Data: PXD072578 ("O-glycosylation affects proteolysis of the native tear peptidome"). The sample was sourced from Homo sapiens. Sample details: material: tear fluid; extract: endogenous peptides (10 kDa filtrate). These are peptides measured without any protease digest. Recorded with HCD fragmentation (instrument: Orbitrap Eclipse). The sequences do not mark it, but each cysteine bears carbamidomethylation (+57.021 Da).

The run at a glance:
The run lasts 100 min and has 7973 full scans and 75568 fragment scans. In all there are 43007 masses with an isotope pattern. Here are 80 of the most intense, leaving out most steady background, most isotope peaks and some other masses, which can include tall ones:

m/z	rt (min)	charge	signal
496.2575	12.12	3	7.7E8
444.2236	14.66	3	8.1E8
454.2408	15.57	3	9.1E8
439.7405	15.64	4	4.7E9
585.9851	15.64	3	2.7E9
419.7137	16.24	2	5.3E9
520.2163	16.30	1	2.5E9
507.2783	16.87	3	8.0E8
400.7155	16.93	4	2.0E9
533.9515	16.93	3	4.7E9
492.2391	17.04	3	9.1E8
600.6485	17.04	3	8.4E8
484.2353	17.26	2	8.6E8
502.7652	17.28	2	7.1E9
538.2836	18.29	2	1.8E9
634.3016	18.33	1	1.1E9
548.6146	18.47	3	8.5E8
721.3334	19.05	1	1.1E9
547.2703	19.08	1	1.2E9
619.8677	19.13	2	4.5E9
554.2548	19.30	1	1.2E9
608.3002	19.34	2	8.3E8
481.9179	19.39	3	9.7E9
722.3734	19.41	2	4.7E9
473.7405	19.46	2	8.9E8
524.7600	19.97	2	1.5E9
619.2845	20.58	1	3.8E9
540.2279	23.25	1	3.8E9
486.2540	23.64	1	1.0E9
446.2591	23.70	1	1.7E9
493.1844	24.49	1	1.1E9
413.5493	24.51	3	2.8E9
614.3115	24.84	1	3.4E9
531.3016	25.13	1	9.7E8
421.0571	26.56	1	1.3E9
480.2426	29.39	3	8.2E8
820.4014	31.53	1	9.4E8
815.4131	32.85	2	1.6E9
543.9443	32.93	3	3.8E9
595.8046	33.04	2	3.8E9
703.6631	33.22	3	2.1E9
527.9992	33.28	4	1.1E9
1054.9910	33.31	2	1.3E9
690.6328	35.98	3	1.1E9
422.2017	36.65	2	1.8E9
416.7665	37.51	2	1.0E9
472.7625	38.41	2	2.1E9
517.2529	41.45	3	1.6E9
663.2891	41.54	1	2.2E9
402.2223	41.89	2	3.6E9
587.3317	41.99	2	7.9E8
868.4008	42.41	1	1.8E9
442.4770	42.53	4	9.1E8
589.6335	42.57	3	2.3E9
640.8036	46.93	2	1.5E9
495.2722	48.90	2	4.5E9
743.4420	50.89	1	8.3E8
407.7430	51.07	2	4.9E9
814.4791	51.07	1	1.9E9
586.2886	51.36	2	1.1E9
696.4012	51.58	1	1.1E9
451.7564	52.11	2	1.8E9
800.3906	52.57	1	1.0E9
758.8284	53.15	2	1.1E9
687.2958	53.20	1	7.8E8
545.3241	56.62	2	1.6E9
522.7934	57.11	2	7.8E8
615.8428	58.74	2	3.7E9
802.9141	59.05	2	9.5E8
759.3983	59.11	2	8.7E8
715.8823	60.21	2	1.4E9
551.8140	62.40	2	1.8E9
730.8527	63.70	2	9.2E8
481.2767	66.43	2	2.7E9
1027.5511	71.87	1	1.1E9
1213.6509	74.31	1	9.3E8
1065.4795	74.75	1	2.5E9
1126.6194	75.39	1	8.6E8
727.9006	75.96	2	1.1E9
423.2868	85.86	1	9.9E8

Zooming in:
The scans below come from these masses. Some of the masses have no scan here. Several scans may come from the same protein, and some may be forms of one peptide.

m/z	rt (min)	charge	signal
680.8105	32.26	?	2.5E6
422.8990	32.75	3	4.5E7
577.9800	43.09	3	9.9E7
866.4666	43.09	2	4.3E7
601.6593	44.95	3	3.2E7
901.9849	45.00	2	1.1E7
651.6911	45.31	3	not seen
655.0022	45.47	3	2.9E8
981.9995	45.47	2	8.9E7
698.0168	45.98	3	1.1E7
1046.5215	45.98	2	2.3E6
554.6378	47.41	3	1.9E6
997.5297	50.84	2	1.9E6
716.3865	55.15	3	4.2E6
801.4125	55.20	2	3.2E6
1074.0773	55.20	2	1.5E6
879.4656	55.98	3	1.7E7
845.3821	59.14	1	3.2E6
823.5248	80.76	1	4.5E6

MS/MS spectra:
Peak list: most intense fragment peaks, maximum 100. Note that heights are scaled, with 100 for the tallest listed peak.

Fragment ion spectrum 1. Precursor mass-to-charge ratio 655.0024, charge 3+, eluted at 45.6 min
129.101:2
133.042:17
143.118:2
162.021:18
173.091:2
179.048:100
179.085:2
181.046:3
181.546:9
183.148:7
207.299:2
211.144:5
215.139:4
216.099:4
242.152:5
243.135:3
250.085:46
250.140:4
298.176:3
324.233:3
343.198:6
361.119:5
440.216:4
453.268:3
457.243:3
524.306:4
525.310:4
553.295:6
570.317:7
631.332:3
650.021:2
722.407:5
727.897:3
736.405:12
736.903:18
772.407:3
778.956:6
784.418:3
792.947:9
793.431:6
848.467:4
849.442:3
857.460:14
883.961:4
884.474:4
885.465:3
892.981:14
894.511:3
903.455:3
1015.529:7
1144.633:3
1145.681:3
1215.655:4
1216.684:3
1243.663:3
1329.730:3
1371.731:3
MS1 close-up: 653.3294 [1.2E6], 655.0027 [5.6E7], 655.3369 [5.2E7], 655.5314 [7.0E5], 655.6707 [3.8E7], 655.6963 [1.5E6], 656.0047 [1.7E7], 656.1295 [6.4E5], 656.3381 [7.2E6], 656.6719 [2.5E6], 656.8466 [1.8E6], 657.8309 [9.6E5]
Sequence: AGITNLKKCSTSPLLEAC (99%)
Protein: Lactotransferrin (LTF, P02788)
Peak labels: 133.042 (imm(C(cam))); 179.048 (y1); 183.148 (int(PL-CO)); 211.144 (int(PL)); 215.139 (int(IT)); 216.099 (int(TN)); 242.152 (b3); 243.135 (int(LE)); 250.085 (y2); 298.176 (int(SPL)); 343.198 (b4); 361.119 (y3-H2O); 440.216 (b5-NH3); 453.268 (int(PLLE)); 457.243 (b5); 524.306 (int(PLLEA)); 553.295 (b6-NH3); 570.317 (b6); 631.332 (b12++); 727.897 (b14-NH3++); 736.405 (b14++); 736.903 (b14++ iso1); 784.418 (b15-NH3++); 792.947 (b15++); 848.467 (b16-H2O++); 857.460 (b16++); 883.961 (b17-H2O++); 884.474 (b17-NH3++); 892.981 (b17++); 1243.663 (b12-H2O)

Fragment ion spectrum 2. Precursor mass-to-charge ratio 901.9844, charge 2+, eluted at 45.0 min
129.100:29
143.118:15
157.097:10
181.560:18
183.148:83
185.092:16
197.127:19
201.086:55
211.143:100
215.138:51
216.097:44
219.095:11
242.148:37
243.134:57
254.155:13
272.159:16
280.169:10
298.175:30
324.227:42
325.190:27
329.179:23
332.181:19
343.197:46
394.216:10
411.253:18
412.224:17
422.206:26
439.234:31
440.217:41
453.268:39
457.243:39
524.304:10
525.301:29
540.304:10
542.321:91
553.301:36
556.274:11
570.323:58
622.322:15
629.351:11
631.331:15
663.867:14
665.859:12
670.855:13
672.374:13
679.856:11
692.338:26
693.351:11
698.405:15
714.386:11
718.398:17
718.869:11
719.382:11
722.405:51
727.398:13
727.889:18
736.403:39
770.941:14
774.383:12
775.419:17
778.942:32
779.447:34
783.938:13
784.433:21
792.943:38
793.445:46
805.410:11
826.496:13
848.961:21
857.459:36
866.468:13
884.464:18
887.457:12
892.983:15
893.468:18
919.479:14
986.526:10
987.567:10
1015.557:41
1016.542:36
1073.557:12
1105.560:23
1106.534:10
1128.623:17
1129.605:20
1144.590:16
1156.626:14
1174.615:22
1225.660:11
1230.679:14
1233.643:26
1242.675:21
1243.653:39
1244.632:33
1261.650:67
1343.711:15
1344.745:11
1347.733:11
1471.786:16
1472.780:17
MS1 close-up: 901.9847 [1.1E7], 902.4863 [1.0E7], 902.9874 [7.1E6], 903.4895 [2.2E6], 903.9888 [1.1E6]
Compared with scan 1, this peptide measures about 160.03 Da lighter. Shared peaks include scan 1's b3, b4, b5, b6, b12++, b14++, b15++ and b16++.
Sequence: AGITNLKKCSTSPLLEA (99%)
Protein: Lactotransferrin (LTF, P02788)
Peak labels: 157.097 (int(SP-CO)); 183.148 (int(PL-CO)); 185.092 (int(SP)); 197.127 (int(IT-H2O)); 201.086 (y2-H2O); 211.143 (int(PL)); 215.138 (int(IT)); 216.097 (int(TN)); 219.095 (y2); 242.148 (b3); 243.134 (int(LE)); 272.159 (int(GIT)); 298.175 (int(SPL)); 324.227 (int(PLL)); 325.190 (b4-H2O); 329.179 (int(ITN)); 332.181 (y3); 343.197 (b4); 439.234 (b5-H2O); 440.217 (b5-NH3); 453.268 (int(PLLE)); 457.243 (b5); 524.304 (y5-H2O); 542.321 (y5); 553.301 (b6-NH3); 570.323 (b6); 622.322 (b12-H2O++); 629.351 (y6); 631.331 (b12++); 670.855 (b13-H2O++); 679.856 (b13++); 727.398 (b14-H2O++); 727.889 (b14-NH3++); 736.403 (b14++); 783.938 (b15-H2O++); 784.433 (b15-NH3++); 792.943 (b15++); 793.445 (b15++ iso1); 848.961 (b16-NH3++); 857.459 (b16++); 866.468 (y16++); 892.983 (prec-H2O++); 893.468 (prec-NH3++); 986.526 (b9); 1073.557 (b10); 1105.560 (y10); 1156.626 (b11-H2O); 1174.615 (b11); 1233.643 (y11); 1243.653 (b12-H2O); 1244.632 (b12-NH3); 1261.650 (b12); 1471.786 (b14); 1472.780 (b14 iso1)

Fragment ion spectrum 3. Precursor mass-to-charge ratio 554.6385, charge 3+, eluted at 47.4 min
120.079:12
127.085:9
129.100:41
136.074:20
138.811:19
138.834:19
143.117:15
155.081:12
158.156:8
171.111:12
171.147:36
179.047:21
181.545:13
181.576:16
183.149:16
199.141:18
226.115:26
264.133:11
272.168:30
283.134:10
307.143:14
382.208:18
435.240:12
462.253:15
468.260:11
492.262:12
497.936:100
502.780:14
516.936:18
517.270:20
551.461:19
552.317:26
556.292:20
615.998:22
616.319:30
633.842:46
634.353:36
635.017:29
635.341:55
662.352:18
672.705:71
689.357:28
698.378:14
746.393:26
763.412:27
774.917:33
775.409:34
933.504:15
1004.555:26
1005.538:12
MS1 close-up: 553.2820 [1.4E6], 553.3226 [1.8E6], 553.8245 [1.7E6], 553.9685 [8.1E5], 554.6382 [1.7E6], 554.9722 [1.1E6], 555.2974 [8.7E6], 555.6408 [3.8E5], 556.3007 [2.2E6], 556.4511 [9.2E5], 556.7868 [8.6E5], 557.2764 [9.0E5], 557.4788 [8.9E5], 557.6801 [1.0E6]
Sequence: LGPQYVAGITNLKKC (99%)
Protein: Lactotransferrin (LTF, P02788)
Peak labels: 136.074 (imm(Y)); 143.117 (a2); 171.111 (b2); 179.047 (y1); 307.143 (y2); 382.208 (y6++); 435.240 (y3); 497.936 (y13+++); 502.780 (y9++); 552.317 (y10++); 633.842 (y11++); 662.352 (y5); 689.357 (y12-NH3++); 746.393 (y13++); 763.412 (y6); 774.917 (y14++); 933.504 (y8); 1004.555 (y9)

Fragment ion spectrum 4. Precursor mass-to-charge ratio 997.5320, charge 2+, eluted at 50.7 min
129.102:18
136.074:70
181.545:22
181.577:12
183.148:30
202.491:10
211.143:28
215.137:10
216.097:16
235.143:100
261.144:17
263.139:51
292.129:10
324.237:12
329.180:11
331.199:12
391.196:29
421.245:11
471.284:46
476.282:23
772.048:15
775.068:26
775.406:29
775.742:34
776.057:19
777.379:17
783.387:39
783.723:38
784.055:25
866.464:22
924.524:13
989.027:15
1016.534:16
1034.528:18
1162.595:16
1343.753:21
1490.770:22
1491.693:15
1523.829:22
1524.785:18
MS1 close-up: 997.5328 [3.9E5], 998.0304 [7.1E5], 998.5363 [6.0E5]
Sequence: YVAGITNLKKCSTSPLLE (90%)
Protein: Lactotransferrin (LTF, P02788)
Peak labels: 136.074 (imm(Y)); 183.148 (int(PL-CO)); 211.143 (int(PL)); 215.137 (int(IT)); 216.097 (int(TN)); 235.143 (a2); 261.144 (y2); 263.139 (b2); 329.180 (int(ITN)); 391.196 (b4); 471.284 (y4); 866.464 (y16++); 989.027 (prec-NH3++); 1034.528 (y9); 1162.595 (y10); 1490.770 (y13)

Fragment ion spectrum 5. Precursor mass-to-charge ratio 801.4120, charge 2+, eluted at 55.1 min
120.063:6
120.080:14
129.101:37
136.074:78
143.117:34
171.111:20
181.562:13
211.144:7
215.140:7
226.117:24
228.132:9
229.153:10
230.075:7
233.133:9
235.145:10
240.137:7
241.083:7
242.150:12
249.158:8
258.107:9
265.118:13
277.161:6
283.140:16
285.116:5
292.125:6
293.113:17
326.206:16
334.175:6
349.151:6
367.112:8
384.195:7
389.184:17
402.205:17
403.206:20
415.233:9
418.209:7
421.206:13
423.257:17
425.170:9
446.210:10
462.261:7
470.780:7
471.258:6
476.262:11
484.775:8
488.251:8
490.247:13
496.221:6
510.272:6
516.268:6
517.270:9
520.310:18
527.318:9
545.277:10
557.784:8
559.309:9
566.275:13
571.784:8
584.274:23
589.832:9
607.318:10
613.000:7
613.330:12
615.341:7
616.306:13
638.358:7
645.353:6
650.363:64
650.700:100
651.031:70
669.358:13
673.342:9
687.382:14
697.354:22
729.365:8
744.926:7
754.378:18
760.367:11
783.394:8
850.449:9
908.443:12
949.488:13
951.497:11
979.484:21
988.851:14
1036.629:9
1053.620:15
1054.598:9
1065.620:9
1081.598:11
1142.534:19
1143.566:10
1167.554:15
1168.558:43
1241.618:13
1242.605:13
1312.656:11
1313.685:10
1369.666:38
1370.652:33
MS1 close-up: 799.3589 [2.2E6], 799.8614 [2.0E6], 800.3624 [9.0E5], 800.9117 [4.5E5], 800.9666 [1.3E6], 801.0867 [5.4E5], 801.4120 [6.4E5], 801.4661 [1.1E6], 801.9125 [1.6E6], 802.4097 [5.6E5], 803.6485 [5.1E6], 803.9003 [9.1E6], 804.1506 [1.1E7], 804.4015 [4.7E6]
Sequence: YEKYLGPQYVAGIT (99%)
Protein: Lactotransferrin (LTF, P02788)
Peak labels: 120.063 (y1); 136.074 (imm(Y)); 215.140 (y2-H2O); 228.132 (int(VAG)); 242.150 (int(AGI)); 265.118 (a2); 283.140 (int(GPQ)); 293.113 (b2); 334.175 (int(YLG)); 389.184 (int(PQY)); 421.206 (b3); 488.251 (int(PQYV)); 490.247 (b8++); 571.784 (b9++); 584.274 (b4); 616.306 (int(PQYVAG)); 669.358 (a5); 697.354 (b5); 754.378 (b6); 951.497 (a8); 979.484 (b8); 1142.534 (b9); 1241.618 (b10); 1312.656 (b11); 1369.666 (b12)

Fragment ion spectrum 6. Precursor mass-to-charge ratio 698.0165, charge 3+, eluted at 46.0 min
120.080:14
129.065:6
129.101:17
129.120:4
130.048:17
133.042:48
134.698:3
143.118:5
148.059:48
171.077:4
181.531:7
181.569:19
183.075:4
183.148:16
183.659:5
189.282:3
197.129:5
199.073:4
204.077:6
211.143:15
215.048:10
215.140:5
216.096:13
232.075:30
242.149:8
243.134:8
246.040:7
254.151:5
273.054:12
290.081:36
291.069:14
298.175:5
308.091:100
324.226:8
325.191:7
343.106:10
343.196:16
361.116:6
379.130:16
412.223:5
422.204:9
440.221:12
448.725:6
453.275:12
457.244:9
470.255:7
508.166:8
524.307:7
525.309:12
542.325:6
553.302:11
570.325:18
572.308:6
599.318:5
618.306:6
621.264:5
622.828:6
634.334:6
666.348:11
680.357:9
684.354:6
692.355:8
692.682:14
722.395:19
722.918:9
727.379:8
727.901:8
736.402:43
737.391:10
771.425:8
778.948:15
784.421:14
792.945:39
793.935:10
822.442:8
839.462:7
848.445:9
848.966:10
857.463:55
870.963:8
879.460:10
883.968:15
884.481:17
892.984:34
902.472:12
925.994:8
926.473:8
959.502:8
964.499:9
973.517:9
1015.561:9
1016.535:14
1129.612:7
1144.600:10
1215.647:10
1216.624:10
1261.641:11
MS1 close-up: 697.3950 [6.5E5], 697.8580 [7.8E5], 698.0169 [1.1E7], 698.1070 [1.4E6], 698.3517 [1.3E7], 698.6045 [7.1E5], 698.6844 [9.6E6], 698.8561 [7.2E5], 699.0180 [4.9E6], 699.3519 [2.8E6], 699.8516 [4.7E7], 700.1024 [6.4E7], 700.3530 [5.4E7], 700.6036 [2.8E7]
Against scan 1, the neutral mass is about 129.04 Da heavier. Shared peaks include that scan's b3, b4, b5, b6, b14++, b15++, b16++ and b17++. Moved by the same mass: that scan's y1 to 308.091 (y2 here), y2 to 379.130 (y3 here).
Sequence: AGITNLKKCSTSPLLEACE (99%)
Protein: Lactotransferrin (LTF, P02788)
Peak labels: 129.065 (b2); 130.048 (y1-H2O); 133.042 (imm(C(cam))); 148.059 (y1); 183.148 (int(PL-CO)); 197.129 (int(IT-H2O)); 211.143 (int(PL)); 215.140 (int(IT)); 216.096 (int(TN)); 232.075 (int(AC)); 242.149 (b3); 243.134 (int(LE)); 290.081 (y2-H2O); 298.175 (int(SPL)); 308.091 (y2); 324.226 (int(PLL)); 325.191 (b4-H2O); 343.196 (b4); 361.116 (y3-H2O); 379.130 (y3); 440.221 (b5-NH3); 453.275 (int(PLLE)); 457.244 (b5); 508.166 (y4); 524.307 (int(PLLEA)); 553.302 (b6-NH3); 570.325 (b6); 621.264 (y5); 622.828 (b12-NH3++); 692.355 (prec-NH3+++); 727.901 (b14-NH3++); 736.402 (b14++); 784.421 (b15-NH3++); 792.945 (b15++); 848.445 (b16-H2O++); 848.966 (b16-NH3++); 857.463 (b16++); 883.968 (b17-H2O++); 884.481 (b17-NH3++); 892.984 (b17++); 964.499 (b18-NH3++); 1261.641 (b12)

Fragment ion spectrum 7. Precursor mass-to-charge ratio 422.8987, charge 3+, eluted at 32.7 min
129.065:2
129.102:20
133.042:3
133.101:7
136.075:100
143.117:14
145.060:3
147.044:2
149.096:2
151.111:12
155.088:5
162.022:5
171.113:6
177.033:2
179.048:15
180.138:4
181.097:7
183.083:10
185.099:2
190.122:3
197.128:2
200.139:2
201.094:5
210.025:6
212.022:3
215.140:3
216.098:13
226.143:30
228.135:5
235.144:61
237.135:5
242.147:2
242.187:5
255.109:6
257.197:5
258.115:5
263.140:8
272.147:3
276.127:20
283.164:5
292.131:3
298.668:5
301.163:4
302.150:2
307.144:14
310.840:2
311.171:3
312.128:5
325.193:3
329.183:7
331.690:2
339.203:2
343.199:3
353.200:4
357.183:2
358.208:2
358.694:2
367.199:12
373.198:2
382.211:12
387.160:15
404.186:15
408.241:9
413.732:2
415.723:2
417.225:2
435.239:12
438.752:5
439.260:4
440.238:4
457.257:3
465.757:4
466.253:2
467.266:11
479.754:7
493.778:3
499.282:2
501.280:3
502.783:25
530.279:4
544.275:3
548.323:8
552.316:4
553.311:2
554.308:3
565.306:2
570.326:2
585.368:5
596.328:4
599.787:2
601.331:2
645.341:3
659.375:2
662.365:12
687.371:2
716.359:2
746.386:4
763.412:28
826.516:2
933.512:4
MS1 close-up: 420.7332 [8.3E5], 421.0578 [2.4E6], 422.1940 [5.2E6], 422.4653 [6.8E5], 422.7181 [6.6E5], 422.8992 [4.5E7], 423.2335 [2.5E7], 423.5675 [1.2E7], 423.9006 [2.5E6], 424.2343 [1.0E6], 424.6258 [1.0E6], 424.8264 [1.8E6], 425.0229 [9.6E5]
Compared with scan 3, the neutral mass is about 395.22 Da lighter. The peaks in common include scan 3's y2, y3, y5, y6, y6++, y8, y9++ and y10++.
Sequence: YVAGITNLKKC (99%)
Protein: Lactotransferrin (LTF, P02788)
Peak labels: 129.065 (int(AG)); 133.042 (imm(C(cam))); 136.075 (imm(Y)); 143.117 (int(VA-CO)); 171.113 (int(VA)); 179.048 (y1); 197.128 (int(IT-H2O)); 200.139 (int(NL-CO)); 215.140 (int(IT)); 216.098 (int(TN)); 228.135 (int(NL)); 235.144 (a2); 242.187 (int(LK)); 257.197 (int(KK)); 263.140 (b2); 307.144 (y2); 311.171 (int(ITN-H2O)); 329.183 (int(ITN)); 331.690 (y5++); 343.199 (int(AGIT)); 382.211 (y6++); 417.225 (prec-NH3+++); 435.239 (y3); 438.752 (y7++); 467.266 (y8++); 493.778 (y9-H2O++); 502.783 (y9++); 548.323 (y4); 552.316 (y10++); 645.341 (y5-NH3); 662.365 (y5); 746.386 (y6-NH3); 763.412 (y6); 933.512 (y8)

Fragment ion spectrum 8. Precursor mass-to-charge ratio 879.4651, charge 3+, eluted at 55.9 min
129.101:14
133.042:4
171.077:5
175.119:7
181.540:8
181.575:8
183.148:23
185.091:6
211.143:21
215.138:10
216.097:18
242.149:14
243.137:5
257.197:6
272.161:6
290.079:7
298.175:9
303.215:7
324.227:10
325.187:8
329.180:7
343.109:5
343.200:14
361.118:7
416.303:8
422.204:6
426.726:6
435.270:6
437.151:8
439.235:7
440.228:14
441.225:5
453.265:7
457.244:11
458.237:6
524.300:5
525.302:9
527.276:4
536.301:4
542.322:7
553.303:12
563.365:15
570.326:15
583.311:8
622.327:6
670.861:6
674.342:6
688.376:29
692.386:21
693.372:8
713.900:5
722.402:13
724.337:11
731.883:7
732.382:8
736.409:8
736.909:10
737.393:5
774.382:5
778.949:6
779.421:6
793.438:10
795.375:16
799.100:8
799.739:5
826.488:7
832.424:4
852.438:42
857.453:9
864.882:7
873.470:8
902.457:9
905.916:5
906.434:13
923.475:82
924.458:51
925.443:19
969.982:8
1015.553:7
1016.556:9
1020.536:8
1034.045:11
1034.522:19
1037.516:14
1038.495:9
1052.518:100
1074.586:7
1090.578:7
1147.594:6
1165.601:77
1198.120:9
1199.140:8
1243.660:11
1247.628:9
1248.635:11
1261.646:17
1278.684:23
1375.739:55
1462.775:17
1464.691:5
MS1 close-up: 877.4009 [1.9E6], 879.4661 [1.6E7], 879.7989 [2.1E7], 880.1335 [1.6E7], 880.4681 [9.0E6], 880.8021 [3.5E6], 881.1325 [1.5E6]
Relative to scan 6, this peptide measures about 544.35 Da heavier. Shared peaks include that scan's b3, b4, b5, b6, b12, b14++ and b16++. Moved by the same mass: that scan's y2 to 852.438 (y6 here), y3 to 923.475 (y7 here), y4 to 1052.518 (y8 here), y5 to 1165.601 (y9 here).
Sequence: AGITNLKKCSTSPLLEACEFLRK (99%)
Protein: Lactotransferrin (LTF, P02788)
Peak labels: 129.101 (y1-H2O); 133.042 (imm(C(cam))); 183.148 (int(PL-CO)); 185.091 (int(SP)); 211.143 (int(PL)); 215.138 (int(IT)); 216.097 (int(TN)); 242.149 (b3); 257.197 (int(KK)); 272.161 (int(GIT)); 290.079 (int(CE)); 298.175 (int(SPL)); 303.215 (y2); 324.227 (int(PLL)); 325.187 (b4-H2O); 329.180 (int(ITN)); 343.109 (int(EAC-H2O)); 343.200 (b4); 361.118 (int(EAC)); 416.303 (y3); 426.726 (y6++); 437.151 (int(CEF)); 439.235 (b5-H2O); 457.244 (b5); 553.303 (b6-NH3); 563.365 (y4); 570.326 (b6); 583.311 (y9++); 622.327 (b12-H2O++); 670.861 (b13-H2O++); 688.376 (y11++); 731.883 (y12++); 732.382 (y12++ iso1); 736.409 (b14++); 736.909 (b14++ iso1); 852.438 (y6); 857.453 (b16++); 873.470 (prec-H2O+++); 906.434 (y7-NH3); 923.475 (y7); 969.982 (y16++); 1034.045 (y17++); 1034.522 (y8-H2O); 1037.516 (b19++); 1052.518 (y8); 1090.578 (y18++); 1147.594 (y19++); 1165.601 (y9); 1198.120 (y20++); 1243.660 (b12-H2O); 1261.646 (b12); 1278.684 (y10); 1375.739 (y11); 1462.775 (y12)

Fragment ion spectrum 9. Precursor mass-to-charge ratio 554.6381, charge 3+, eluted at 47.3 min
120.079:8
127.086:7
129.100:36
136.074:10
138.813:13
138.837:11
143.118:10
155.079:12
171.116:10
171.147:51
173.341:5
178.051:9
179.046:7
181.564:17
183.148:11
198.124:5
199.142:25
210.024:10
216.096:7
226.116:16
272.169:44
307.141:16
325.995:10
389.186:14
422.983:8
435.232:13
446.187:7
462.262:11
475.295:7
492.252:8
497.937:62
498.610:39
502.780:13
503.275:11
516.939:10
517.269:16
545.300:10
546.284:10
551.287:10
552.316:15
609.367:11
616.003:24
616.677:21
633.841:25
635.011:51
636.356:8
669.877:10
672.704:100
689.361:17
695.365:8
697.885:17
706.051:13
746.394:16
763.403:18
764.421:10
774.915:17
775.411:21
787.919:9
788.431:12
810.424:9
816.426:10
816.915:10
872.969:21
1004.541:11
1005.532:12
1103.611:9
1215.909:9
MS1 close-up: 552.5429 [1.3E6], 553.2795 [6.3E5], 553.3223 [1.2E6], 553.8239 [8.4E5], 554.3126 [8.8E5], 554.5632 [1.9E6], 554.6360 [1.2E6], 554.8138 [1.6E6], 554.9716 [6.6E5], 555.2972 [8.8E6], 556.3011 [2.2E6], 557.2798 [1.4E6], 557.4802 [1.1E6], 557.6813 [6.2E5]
Same precursor as scan 3 and at about the same time. Recurring here: that scan's y3, y6, y9, y9++, y10++, y11++, y13++ and y14++.
Sequence: LGPQYVAGITNLKKC (99%)
Protein: Lactotransferrin (LTF, P02788)
Peak labels: 136.074 (imm(Y)); 143.118 (a2); 179.046 (y1); 307.141 (y2); 435.232 (y3); 502.780 (y9++); 516.939 (y14+++); 517.269 (y14+++ iso1); 552.316 (y10++); 633.841 (y11++); 669.877 (b13-NH3++); 689.361 (y12-NH3++); 697.885 (y12++); 746.394 (y13++); 763.403 (y6); 774.915 (y14++); 775.411 (y14++ iso1); 1004.541 (y9); 1103.611 (y10)

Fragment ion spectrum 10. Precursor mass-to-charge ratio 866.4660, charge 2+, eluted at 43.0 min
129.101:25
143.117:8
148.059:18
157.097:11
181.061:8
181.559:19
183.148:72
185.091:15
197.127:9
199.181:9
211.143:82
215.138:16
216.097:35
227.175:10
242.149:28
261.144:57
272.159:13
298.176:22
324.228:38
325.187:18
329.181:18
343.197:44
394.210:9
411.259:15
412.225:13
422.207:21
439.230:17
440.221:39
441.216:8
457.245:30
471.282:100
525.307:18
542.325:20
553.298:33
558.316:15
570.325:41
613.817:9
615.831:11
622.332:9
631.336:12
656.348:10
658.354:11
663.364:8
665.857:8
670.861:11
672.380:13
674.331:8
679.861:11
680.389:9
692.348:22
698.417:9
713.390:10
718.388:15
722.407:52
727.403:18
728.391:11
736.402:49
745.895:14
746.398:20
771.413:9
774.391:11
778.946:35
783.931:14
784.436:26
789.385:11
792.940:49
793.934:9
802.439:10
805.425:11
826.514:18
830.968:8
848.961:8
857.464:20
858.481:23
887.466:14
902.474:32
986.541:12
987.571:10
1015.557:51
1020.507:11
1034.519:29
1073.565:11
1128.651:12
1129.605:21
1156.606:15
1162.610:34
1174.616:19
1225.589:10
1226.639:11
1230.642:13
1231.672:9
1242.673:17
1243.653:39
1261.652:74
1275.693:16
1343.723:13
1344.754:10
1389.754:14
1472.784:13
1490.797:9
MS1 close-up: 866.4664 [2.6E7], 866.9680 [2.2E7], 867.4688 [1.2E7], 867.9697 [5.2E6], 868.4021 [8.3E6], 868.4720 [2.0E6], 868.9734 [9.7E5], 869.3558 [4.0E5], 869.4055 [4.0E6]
Against scan 2, this peptide measures about 71.04 Da lighter. The peaks in common include scan 2's b9, b10, b11, b12, b12++, b13++, b14++ and b15++. Moved by the same mass: scan 2's y2 to 148.059 (y1 here), y3 to 261.144 (y2 here), y5 to 471.282 (y4 here), y6 to 558.316 (y5 here), y10 to 1034.519 (y9 here).
Sequence: AGITNLKKCSTSPLLE (99%)
Protein: Lactotransferrin (LTF, P02788)
Peak labels: 148.059 (y1); 157.097 (int(SP-CO)); 183.148 (int(PL-CO)); 185.091 (int(SP)); 197.127 (int(IT-H2O)); 199.181 (int(LL-CO)); 211.143 (int(PL)); 215.138 (int(IT)); 216.097 (int(TN)); 227.175 (int(LL)); 242.149 (b3); 261.144 (y2); 272.159 (int(GIT)); 298.176 (int(SPL)); 324.228 (int(PLL)); 325.187 (b4-H2O); 329.181 (int(ITN)); 343.197 (b4); 411.259 (int(SPLL)); 439.230 (b5-H2O); 440.221 (b5-NH3); 457.245 (b5); 471.282 (y4); 553.298 (b6-NH3); 558.316 (y5); 570.325 (b6); 622.332 (b12-H2O++); 631.336 (b12++); 670.861 (b13-H2O++); 679.861 (b13++); 698.417 (b7); 727.403 (b14-H2O++); 728.391 (y7-H2O); 736.402 (b14++); 745.895 (y13++); 746.398 (y7); 783.931 (b15-H2O++); 784.436 (b15-NH3++); 792.940 (b15++); 793.934 (y14-NH3++); 802.439 (y14++); 826.514 (b8); 857.464 (prec-H2O++); 986.541 (b9); 1034.519 (y9); 1073.565 (b10); 1156.606 (b11-H2O); 1162.610 (y10); 1174.616 (b11); 1243.653 (b12-H2O); 1261.652 (b12); 1275.693 (y11); 1389.754 (y12); 1472.784 (y13-H2O); 1490.797 (y13)

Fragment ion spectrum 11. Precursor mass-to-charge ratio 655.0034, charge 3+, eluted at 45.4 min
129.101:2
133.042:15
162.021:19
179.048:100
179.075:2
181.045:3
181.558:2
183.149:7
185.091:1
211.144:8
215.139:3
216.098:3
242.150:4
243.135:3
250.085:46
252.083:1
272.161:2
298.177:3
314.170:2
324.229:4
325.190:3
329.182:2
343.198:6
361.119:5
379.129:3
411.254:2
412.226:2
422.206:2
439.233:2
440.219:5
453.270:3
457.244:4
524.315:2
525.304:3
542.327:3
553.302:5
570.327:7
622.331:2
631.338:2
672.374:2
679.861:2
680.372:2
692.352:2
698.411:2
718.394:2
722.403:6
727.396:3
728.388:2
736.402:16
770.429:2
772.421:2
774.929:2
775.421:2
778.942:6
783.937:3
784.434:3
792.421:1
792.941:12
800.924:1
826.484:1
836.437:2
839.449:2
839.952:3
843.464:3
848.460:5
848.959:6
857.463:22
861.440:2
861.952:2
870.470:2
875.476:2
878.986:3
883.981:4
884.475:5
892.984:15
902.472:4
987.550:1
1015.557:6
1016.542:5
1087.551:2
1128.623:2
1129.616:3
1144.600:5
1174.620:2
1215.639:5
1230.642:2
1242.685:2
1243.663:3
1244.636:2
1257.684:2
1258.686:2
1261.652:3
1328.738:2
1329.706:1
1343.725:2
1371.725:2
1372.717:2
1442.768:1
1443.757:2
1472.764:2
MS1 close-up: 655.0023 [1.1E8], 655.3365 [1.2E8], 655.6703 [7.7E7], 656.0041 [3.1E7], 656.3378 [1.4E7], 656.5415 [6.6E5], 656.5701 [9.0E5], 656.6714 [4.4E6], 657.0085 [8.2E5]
Same precursor as scan 1 and at about the same time. Shared peaks include that scan's b6, b12++, b14++, b15++, b16++, b17++, y1 and y2.
Sequence: AGITNLKKCSTSPLLEAC (99%)
Protein: Lactotransferrin (LTF, P02788)
Peak labels: 133.042 (imm(C(cam))); 179.048 (y1); 183.149 (int(PL-CO)); 185.091 (int(SP)); 211.144 (int(PL)); 215.139 (int(IT)); 216.098 (int(TN)); 242.150 (b3); 243.135 (int(LE)); 250.085 (y2); 272.161 (int(GIT)); 298.177 (int(SPL)); 314.170 (int(LEA)); 324.229 (int(PLL)); 325.190 (b4-H2O); 329.182 (int(ITN)); 343.198 (b4); 361.119 (y3-H2O); 379.129 (y3); 439.233 (b5-H2O); 440.219 (b5-NH3); 453.270 (int(PLLE)); 457.244 (b5); 542.327 (a6); 553.302 (b6-NH3); 570.327 (b6); 622.331 (b12-H2O++); 631.338 (b12++); 679.861 (b13++); 698.411 (b7); 727.396 (b14-H2O++); 736.402 (b14++); 783.937 (b15-H2O++); 784.434 (b15-NH3++); 792.941 (b15++); 848.460 (b16-H2O++); 848.959 (b16-NH3++); 857.463 (b16++); 861.440 (y15++); 883.981 (b17-H2O++); 884.475 (b17-NH3++); 892.984 (b17++); 1174.620 (b11); 1243.663 (b12-H2O); 1244.636 (b12-NH3); 1261.652 (b12)

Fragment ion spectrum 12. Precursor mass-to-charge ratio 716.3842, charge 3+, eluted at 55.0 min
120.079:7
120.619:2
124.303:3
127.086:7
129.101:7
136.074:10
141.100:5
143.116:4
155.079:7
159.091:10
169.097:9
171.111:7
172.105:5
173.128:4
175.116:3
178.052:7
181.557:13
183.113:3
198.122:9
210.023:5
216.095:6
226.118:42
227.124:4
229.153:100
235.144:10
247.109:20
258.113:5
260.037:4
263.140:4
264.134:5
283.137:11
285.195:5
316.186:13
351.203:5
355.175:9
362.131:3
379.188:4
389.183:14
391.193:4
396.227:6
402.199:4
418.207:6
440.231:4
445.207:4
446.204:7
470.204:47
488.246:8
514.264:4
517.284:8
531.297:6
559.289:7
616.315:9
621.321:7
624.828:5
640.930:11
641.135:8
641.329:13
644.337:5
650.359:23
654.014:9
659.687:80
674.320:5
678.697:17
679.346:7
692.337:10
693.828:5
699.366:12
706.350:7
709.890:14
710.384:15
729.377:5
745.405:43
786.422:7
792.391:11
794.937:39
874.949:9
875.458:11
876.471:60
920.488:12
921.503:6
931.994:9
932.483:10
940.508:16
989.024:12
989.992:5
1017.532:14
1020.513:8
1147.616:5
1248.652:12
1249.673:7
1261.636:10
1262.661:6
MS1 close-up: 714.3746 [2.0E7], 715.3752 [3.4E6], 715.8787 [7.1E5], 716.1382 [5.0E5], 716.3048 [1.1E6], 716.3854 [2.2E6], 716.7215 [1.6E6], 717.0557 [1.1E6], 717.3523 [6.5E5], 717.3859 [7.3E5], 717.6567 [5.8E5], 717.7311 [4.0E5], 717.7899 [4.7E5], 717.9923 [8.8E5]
Compared with scan 3, the neutral mass is about 485.24 Da heavier. Recurring here: scan 3's b2. Moved by the same mass, divided by the ion's charge: scan 3's y2 to 792.391 (y7 here), y3 to 920.488 (y8 here), y6 to 1248.652 (y11 here), y6++ to 624.828 (y11++ here), y9++ to 745.405 (y14++ here).
Sequence: LGPQYVAGITNLKKCSTSPL (99%)
Protein: Lactotransferrin (LTF, P02788)
Peak labels: 136.074 (imm(Y)); 143.116 (a2); 171.111 (b2); 198.122 (int(PQ-CO)); 226.118 (int(PQ)); 229.153 (y2); 235.144 (int(YV-CO)); 263.140 (int(YV)); 283.137 (int(GPQ)); 316.186 (y3); 389.183 (int(PQY)); 396.227 (b4); 446.204 (int(GPQY)); 488.246 (int(PQYV)); 517.284 (y9++); 559.289 (b5); 616.315 (y11-NH3++); 624.828 (y11++); 641.329 (b6-NH3); 659.687 (y18+++); 678.697 (y19+++); 709.890 (y13++); 710.384 (prec-H2O+++); 745.405 (y14++); 786.422 (b8); 792.391 (y7); 794.937 (y15++); 876.471 (y16++); 920.488 (y8); 931.994 (y17-NH3++); 940.508 (y17++); 989.024 (y18++); 1017.532 (y19++); 1147.616 (y10); 1248.652 (y11)

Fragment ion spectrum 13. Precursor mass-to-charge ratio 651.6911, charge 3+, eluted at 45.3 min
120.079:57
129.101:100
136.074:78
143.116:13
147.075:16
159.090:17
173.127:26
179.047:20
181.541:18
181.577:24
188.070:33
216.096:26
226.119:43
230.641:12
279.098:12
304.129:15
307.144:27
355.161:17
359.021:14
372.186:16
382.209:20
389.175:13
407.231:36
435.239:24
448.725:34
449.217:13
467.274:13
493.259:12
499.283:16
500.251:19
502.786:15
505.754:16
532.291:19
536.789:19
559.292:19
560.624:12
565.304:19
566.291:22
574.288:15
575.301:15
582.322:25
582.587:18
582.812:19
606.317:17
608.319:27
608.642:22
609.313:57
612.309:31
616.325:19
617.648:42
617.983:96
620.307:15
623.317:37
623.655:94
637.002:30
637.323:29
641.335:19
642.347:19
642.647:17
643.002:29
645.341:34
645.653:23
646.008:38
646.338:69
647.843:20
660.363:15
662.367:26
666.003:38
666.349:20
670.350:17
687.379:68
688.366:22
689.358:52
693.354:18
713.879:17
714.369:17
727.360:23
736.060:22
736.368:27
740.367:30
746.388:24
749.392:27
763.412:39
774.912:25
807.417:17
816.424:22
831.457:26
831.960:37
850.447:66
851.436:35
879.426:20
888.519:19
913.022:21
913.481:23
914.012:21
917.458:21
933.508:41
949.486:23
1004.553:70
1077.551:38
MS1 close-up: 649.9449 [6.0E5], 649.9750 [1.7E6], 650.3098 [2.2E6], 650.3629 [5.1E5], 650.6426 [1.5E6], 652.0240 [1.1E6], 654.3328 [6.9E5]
Compared with scan 3, the neutral mass is about 291.16 Da heavier. The peaks in common include that scan's y5, y6, y6++, y8, y9, y9++, y13++ and y14++.
Sequence: KYLGPQYVAGITNLKKC (99%)
Protein: Lactotransferrin (LTF, P02788)
Peak labels: 136.074 (imm(Y)); 179.047 (y1); 307.144 (y2); 382.209 (y6++); 435.239 (y3); 502.786 (y9++); 645.341 (y5-NH3); 646.008 (prec-NH3+++); 646.338 (prec-NH3+++ iso1); 662.367 (y5); 670.350 (b6-NH3); 687.379 (b6); 689.358 (y12-NH3++); 746.388 (y13++); 763.412 (y6); 774.912 (y14++); 831.457 (y15++); 831.960 (y15++ iso1); 850.447 (b7); 933.508 (y8); 1004.553 (y9)

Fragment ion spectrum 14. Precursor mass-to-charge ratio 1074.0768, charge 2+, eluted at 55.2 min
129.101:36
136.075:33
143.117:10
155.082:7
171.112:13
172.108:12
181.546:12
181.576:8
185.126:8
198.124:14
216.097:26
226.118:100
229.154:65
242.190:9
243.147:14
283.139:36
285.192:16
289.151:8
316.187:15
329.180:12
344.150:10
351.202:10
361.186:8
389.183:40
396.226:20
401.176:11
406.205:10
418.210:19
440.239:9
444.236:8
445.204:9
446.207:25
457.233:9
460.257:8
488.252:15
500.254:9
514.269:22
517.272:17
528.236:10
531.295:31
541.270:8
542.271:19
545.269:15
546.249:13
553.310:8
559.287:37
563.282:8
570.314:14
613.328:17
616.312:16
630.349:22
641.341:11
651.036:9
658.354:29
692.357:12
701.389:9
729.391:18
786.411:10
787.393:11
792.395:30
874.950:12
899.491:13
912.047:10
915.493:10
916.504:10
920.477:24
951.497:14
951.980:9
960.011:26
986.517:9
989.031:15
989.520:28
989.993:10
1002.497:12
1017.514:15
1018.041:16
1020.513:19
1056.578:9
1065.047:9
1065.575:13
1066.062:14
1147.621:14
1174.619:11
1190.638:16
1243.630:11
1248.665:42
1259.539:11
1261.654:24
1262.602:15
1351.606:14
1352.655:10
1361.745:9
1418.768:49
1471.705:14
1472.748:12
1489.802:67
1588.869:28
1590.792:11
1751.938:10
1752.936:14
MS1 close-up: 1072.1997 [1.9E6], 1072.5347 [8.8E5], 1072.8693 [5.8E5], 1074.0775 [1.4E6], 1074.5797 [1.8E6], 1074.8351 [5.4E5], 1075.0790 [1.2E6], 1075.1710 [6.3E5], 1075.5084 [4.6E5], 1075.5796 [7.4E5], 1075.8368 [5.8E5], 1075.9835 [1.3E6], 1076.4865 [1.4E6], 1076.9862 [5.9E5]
The same neutral mass as scan 12, at another charge and at about the same time. The peaks in common include that scan's b8, y2, y3, y7, y8, y10, y11 and y18++.
Sequence: LGPQYVAGITNLKKCSTSPL (99%)
Protein: Lactotransferrin (LTF, P02788)
Peak labels: 136.075 (imm(Y)); 143.117 (a2); 171.112 (b2); 229.154 (y2); 283.139 (int(GPQ)); 316.187 (y3); 329.180 (int(ITN)); 389.183 (int(PQY)); 396.226 (b4); 446.207 (int(GPQY)); 488.252 (int(PQYV)); 531.295 (a5); 541.270 (b5-H2O); 542.271 (b5-NH3); 559.287 (b5); 616.312 (y11-NH3++); 641.341 (b6-NH3); 658.354 (b6); 729.391 (b7); 786.411 (b8); 792.395 (y7); 899.491 (b9); 916.504 (b17++); 920.477 (y8); 951.497 (b18-NH3++); 960.011 (b18++); 989.031 (y18++); 1065.575 (prec-NH3++); 1147.621 (y10); 1248.665 (y11); 1361.745 (y12); 1418.768 (y13); 1489.802 (y14); 1588.869 (y15); 1751.938 (y16); 1752.936 (y16 iso1)

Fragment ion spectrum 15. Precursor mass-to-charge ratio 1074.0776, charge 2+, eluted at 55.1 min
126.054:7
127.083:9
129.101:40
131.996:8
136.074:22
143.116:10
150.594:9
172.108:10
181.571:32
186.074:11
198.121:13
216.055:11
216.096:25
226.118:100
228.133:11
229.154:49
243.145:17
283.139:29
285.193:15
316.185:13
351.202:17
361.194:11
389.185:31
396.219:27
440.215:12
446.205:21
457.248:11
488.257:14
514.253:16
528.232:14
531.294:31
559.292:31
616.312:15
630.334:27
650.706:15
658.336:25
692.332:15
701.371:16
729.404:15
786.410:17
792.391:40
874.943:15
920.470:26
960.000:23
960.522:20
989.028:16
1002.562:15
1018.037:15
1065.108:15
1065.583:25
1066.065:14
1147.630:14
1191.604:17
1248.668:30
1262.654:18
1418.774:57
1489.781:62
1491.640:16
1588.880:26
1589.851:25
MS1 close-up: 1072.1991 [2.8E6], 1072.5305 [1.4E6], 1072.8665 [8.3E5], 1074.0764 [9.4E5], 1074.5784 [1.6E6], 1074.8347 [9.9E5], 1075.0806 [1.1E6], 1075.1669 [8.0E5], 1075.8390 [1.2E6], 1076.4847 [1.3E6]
Same precursor as scan 14 and at about the same time. Recurring here: scan 14's y7, y8, y10, y11, y13, y14, y15 and y18++.
Sequence: LGPQYVAGITNLKKCSTSPL (99%)
Protein: Lactotransferrin (LTF, P02788)
Peak labels: 136.074 (imm(Y)); 143.116 (a2); 198.121 (int(PQ-CO)); 216.096 (int(TN)); 226.118 (int(PQ)); 228.133 (int(NL)); 229.154 (y2); 283.139 (int(GPQ)); 316.185 (y3); 396.219 (b4); 446.205 (int(GPQY)); 531.294 (a5); 559.292 (b5); 616.312 (y11-NH3++); 701.371 (y13-NH3++); 729.404 (b7); 786.410 (b8); 792.391 (y7); 920.470 (y8); 960.000 (b18++); 989.028 (y18++); 1065.583 (prec-NH3++); 1147.630 (y10); 1248.668 (y11); 1418.774 (y13); 1489.781 (y14); 1588.880 (y15)

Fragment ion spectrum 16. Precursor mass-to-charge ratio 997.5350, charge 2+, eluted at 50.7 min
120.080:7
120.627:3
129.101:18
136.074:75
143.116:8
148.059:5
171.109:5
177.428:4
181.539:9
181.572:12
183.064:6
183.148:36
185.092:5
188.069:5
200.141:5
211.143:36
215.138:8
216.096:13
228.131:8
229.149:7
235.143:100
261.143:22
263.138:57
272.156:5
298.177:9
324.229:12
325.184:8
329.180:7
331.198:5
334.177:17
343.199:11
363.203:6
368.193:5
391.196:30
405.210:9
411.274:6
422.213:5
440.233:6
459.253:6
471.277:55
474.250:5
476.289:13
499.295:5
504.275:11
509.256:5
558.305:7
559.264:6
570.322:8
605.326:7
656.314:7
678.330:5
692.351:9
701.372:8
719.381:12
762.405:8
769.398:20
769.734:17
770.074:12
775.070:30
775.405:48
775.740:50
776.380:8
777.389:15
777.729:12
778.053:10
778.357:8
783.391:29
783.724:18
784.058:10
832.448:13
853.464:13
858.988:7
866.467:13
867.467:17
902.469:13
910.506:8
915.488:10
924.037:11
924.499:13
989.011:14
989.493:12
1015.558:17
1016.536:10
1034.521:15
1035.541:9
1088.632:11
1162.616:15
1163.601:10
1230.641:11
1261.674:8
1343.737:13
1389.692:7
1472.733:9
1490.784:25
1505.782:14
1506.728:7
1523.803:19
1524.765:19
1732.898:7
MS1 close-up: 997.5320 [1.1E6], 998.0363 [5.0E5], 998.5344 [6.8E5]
The same precursor as scan 4 and at about the same time. The peaks in common include scan 4's b2, b4, y2, y4, y9, y10, y13 and y16++.
Sequence: YVAGITNLKKCSTSPLLE (99%)
Protein: Lactotransferrin (LTF, P02788)
Peak labels: 136.074 (imm(Y)); 148.059 (y1); 183.148 (int(PL-CO)); 185.092 (int(SP)); 211.143 (int(PL)); 215.138 (int(IT)); 216.096 (int(TN)); 235.143 (a2); 261.143 (y2); 263.138 (b2); 298.177 (int(SPL)); 324.229 (int(PLL)); 329.180 (int(ITN)); 334.177 (b3); 343.199 (int(AGIT)); 363.203 (a4); 391.196 (b4); 471.277 (y4); 476.289 (a5); 504.275 (b5); 509.256 (y9-NH3++); 558.305 (y5); 605.326 (b6); 701.372 (b7-H2O); 719.381 (b7); 762.405 (b14++); 832.448 (b8); 866.467 (y16++); 867.467 (b16++); 915.488 (b17-NH3++); 989.011 (prec-NH3++); 1034.521 (y9); 1088.632 (b10); 1162.616 (y10); 1490.784 (y13); 1505.782 (b14-H2O); 1523.803 (b14)

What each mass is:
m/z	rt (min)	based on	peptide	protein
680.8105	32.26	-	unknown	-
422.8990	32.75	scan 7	YVAGITNLKKC	LTF
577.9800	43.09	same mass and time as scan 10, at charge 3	AGITNLKKCSTSPLLE	LTF
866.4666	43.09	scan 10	AGITNLKKCSTSPLLE	LTF
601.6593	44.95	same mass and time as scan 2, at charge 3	AGITNLKKCSTSPLLEA	LTF
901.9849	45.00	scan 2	AGITNLKKCSTSPLLEA	LTF
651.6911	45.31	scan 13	KYLGPQYVAGITNLKKC	LTF
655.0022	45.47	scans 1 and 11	AGITNLKKCSTSPLLEAC	LTF
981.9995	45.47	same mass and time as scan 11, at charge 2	AGITNLKKCSTSPLLEAC	LTF
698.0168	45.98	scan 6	AGITNLKKCSTSPLLEACE	LTF
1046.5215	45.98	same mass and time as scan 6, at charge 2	AGITNLKKCSTSPLLEACE	LTF
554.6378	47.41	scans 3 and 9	LGPQYVAGITNLKKC	LTF
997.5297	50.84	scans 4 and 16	YVAGITNLKKCSTSPLLE	LTF
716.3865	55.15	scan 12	LGPQYVAGITNLKKCSTSPL	LTF
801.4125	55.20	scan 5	YEKYLGPQYVAGIT	LTF
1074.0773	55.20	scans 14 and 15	LGPQYVAGITNLKKCSTSPL	LTF
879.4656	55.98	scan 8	AGITNLKKCSTSPLLEACEFLRK	LTF
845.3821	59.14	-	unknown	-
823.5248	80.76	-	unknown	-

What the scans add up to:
- Scans 1, 2, 3, 4, 5, 6, 7, 8, 9, 10, 11, 12, 13, 14, 15 and 16: 11 peptides of Lactotransferrin (LTF, P02788). These scans cover residues 678-710 of its 710 residues.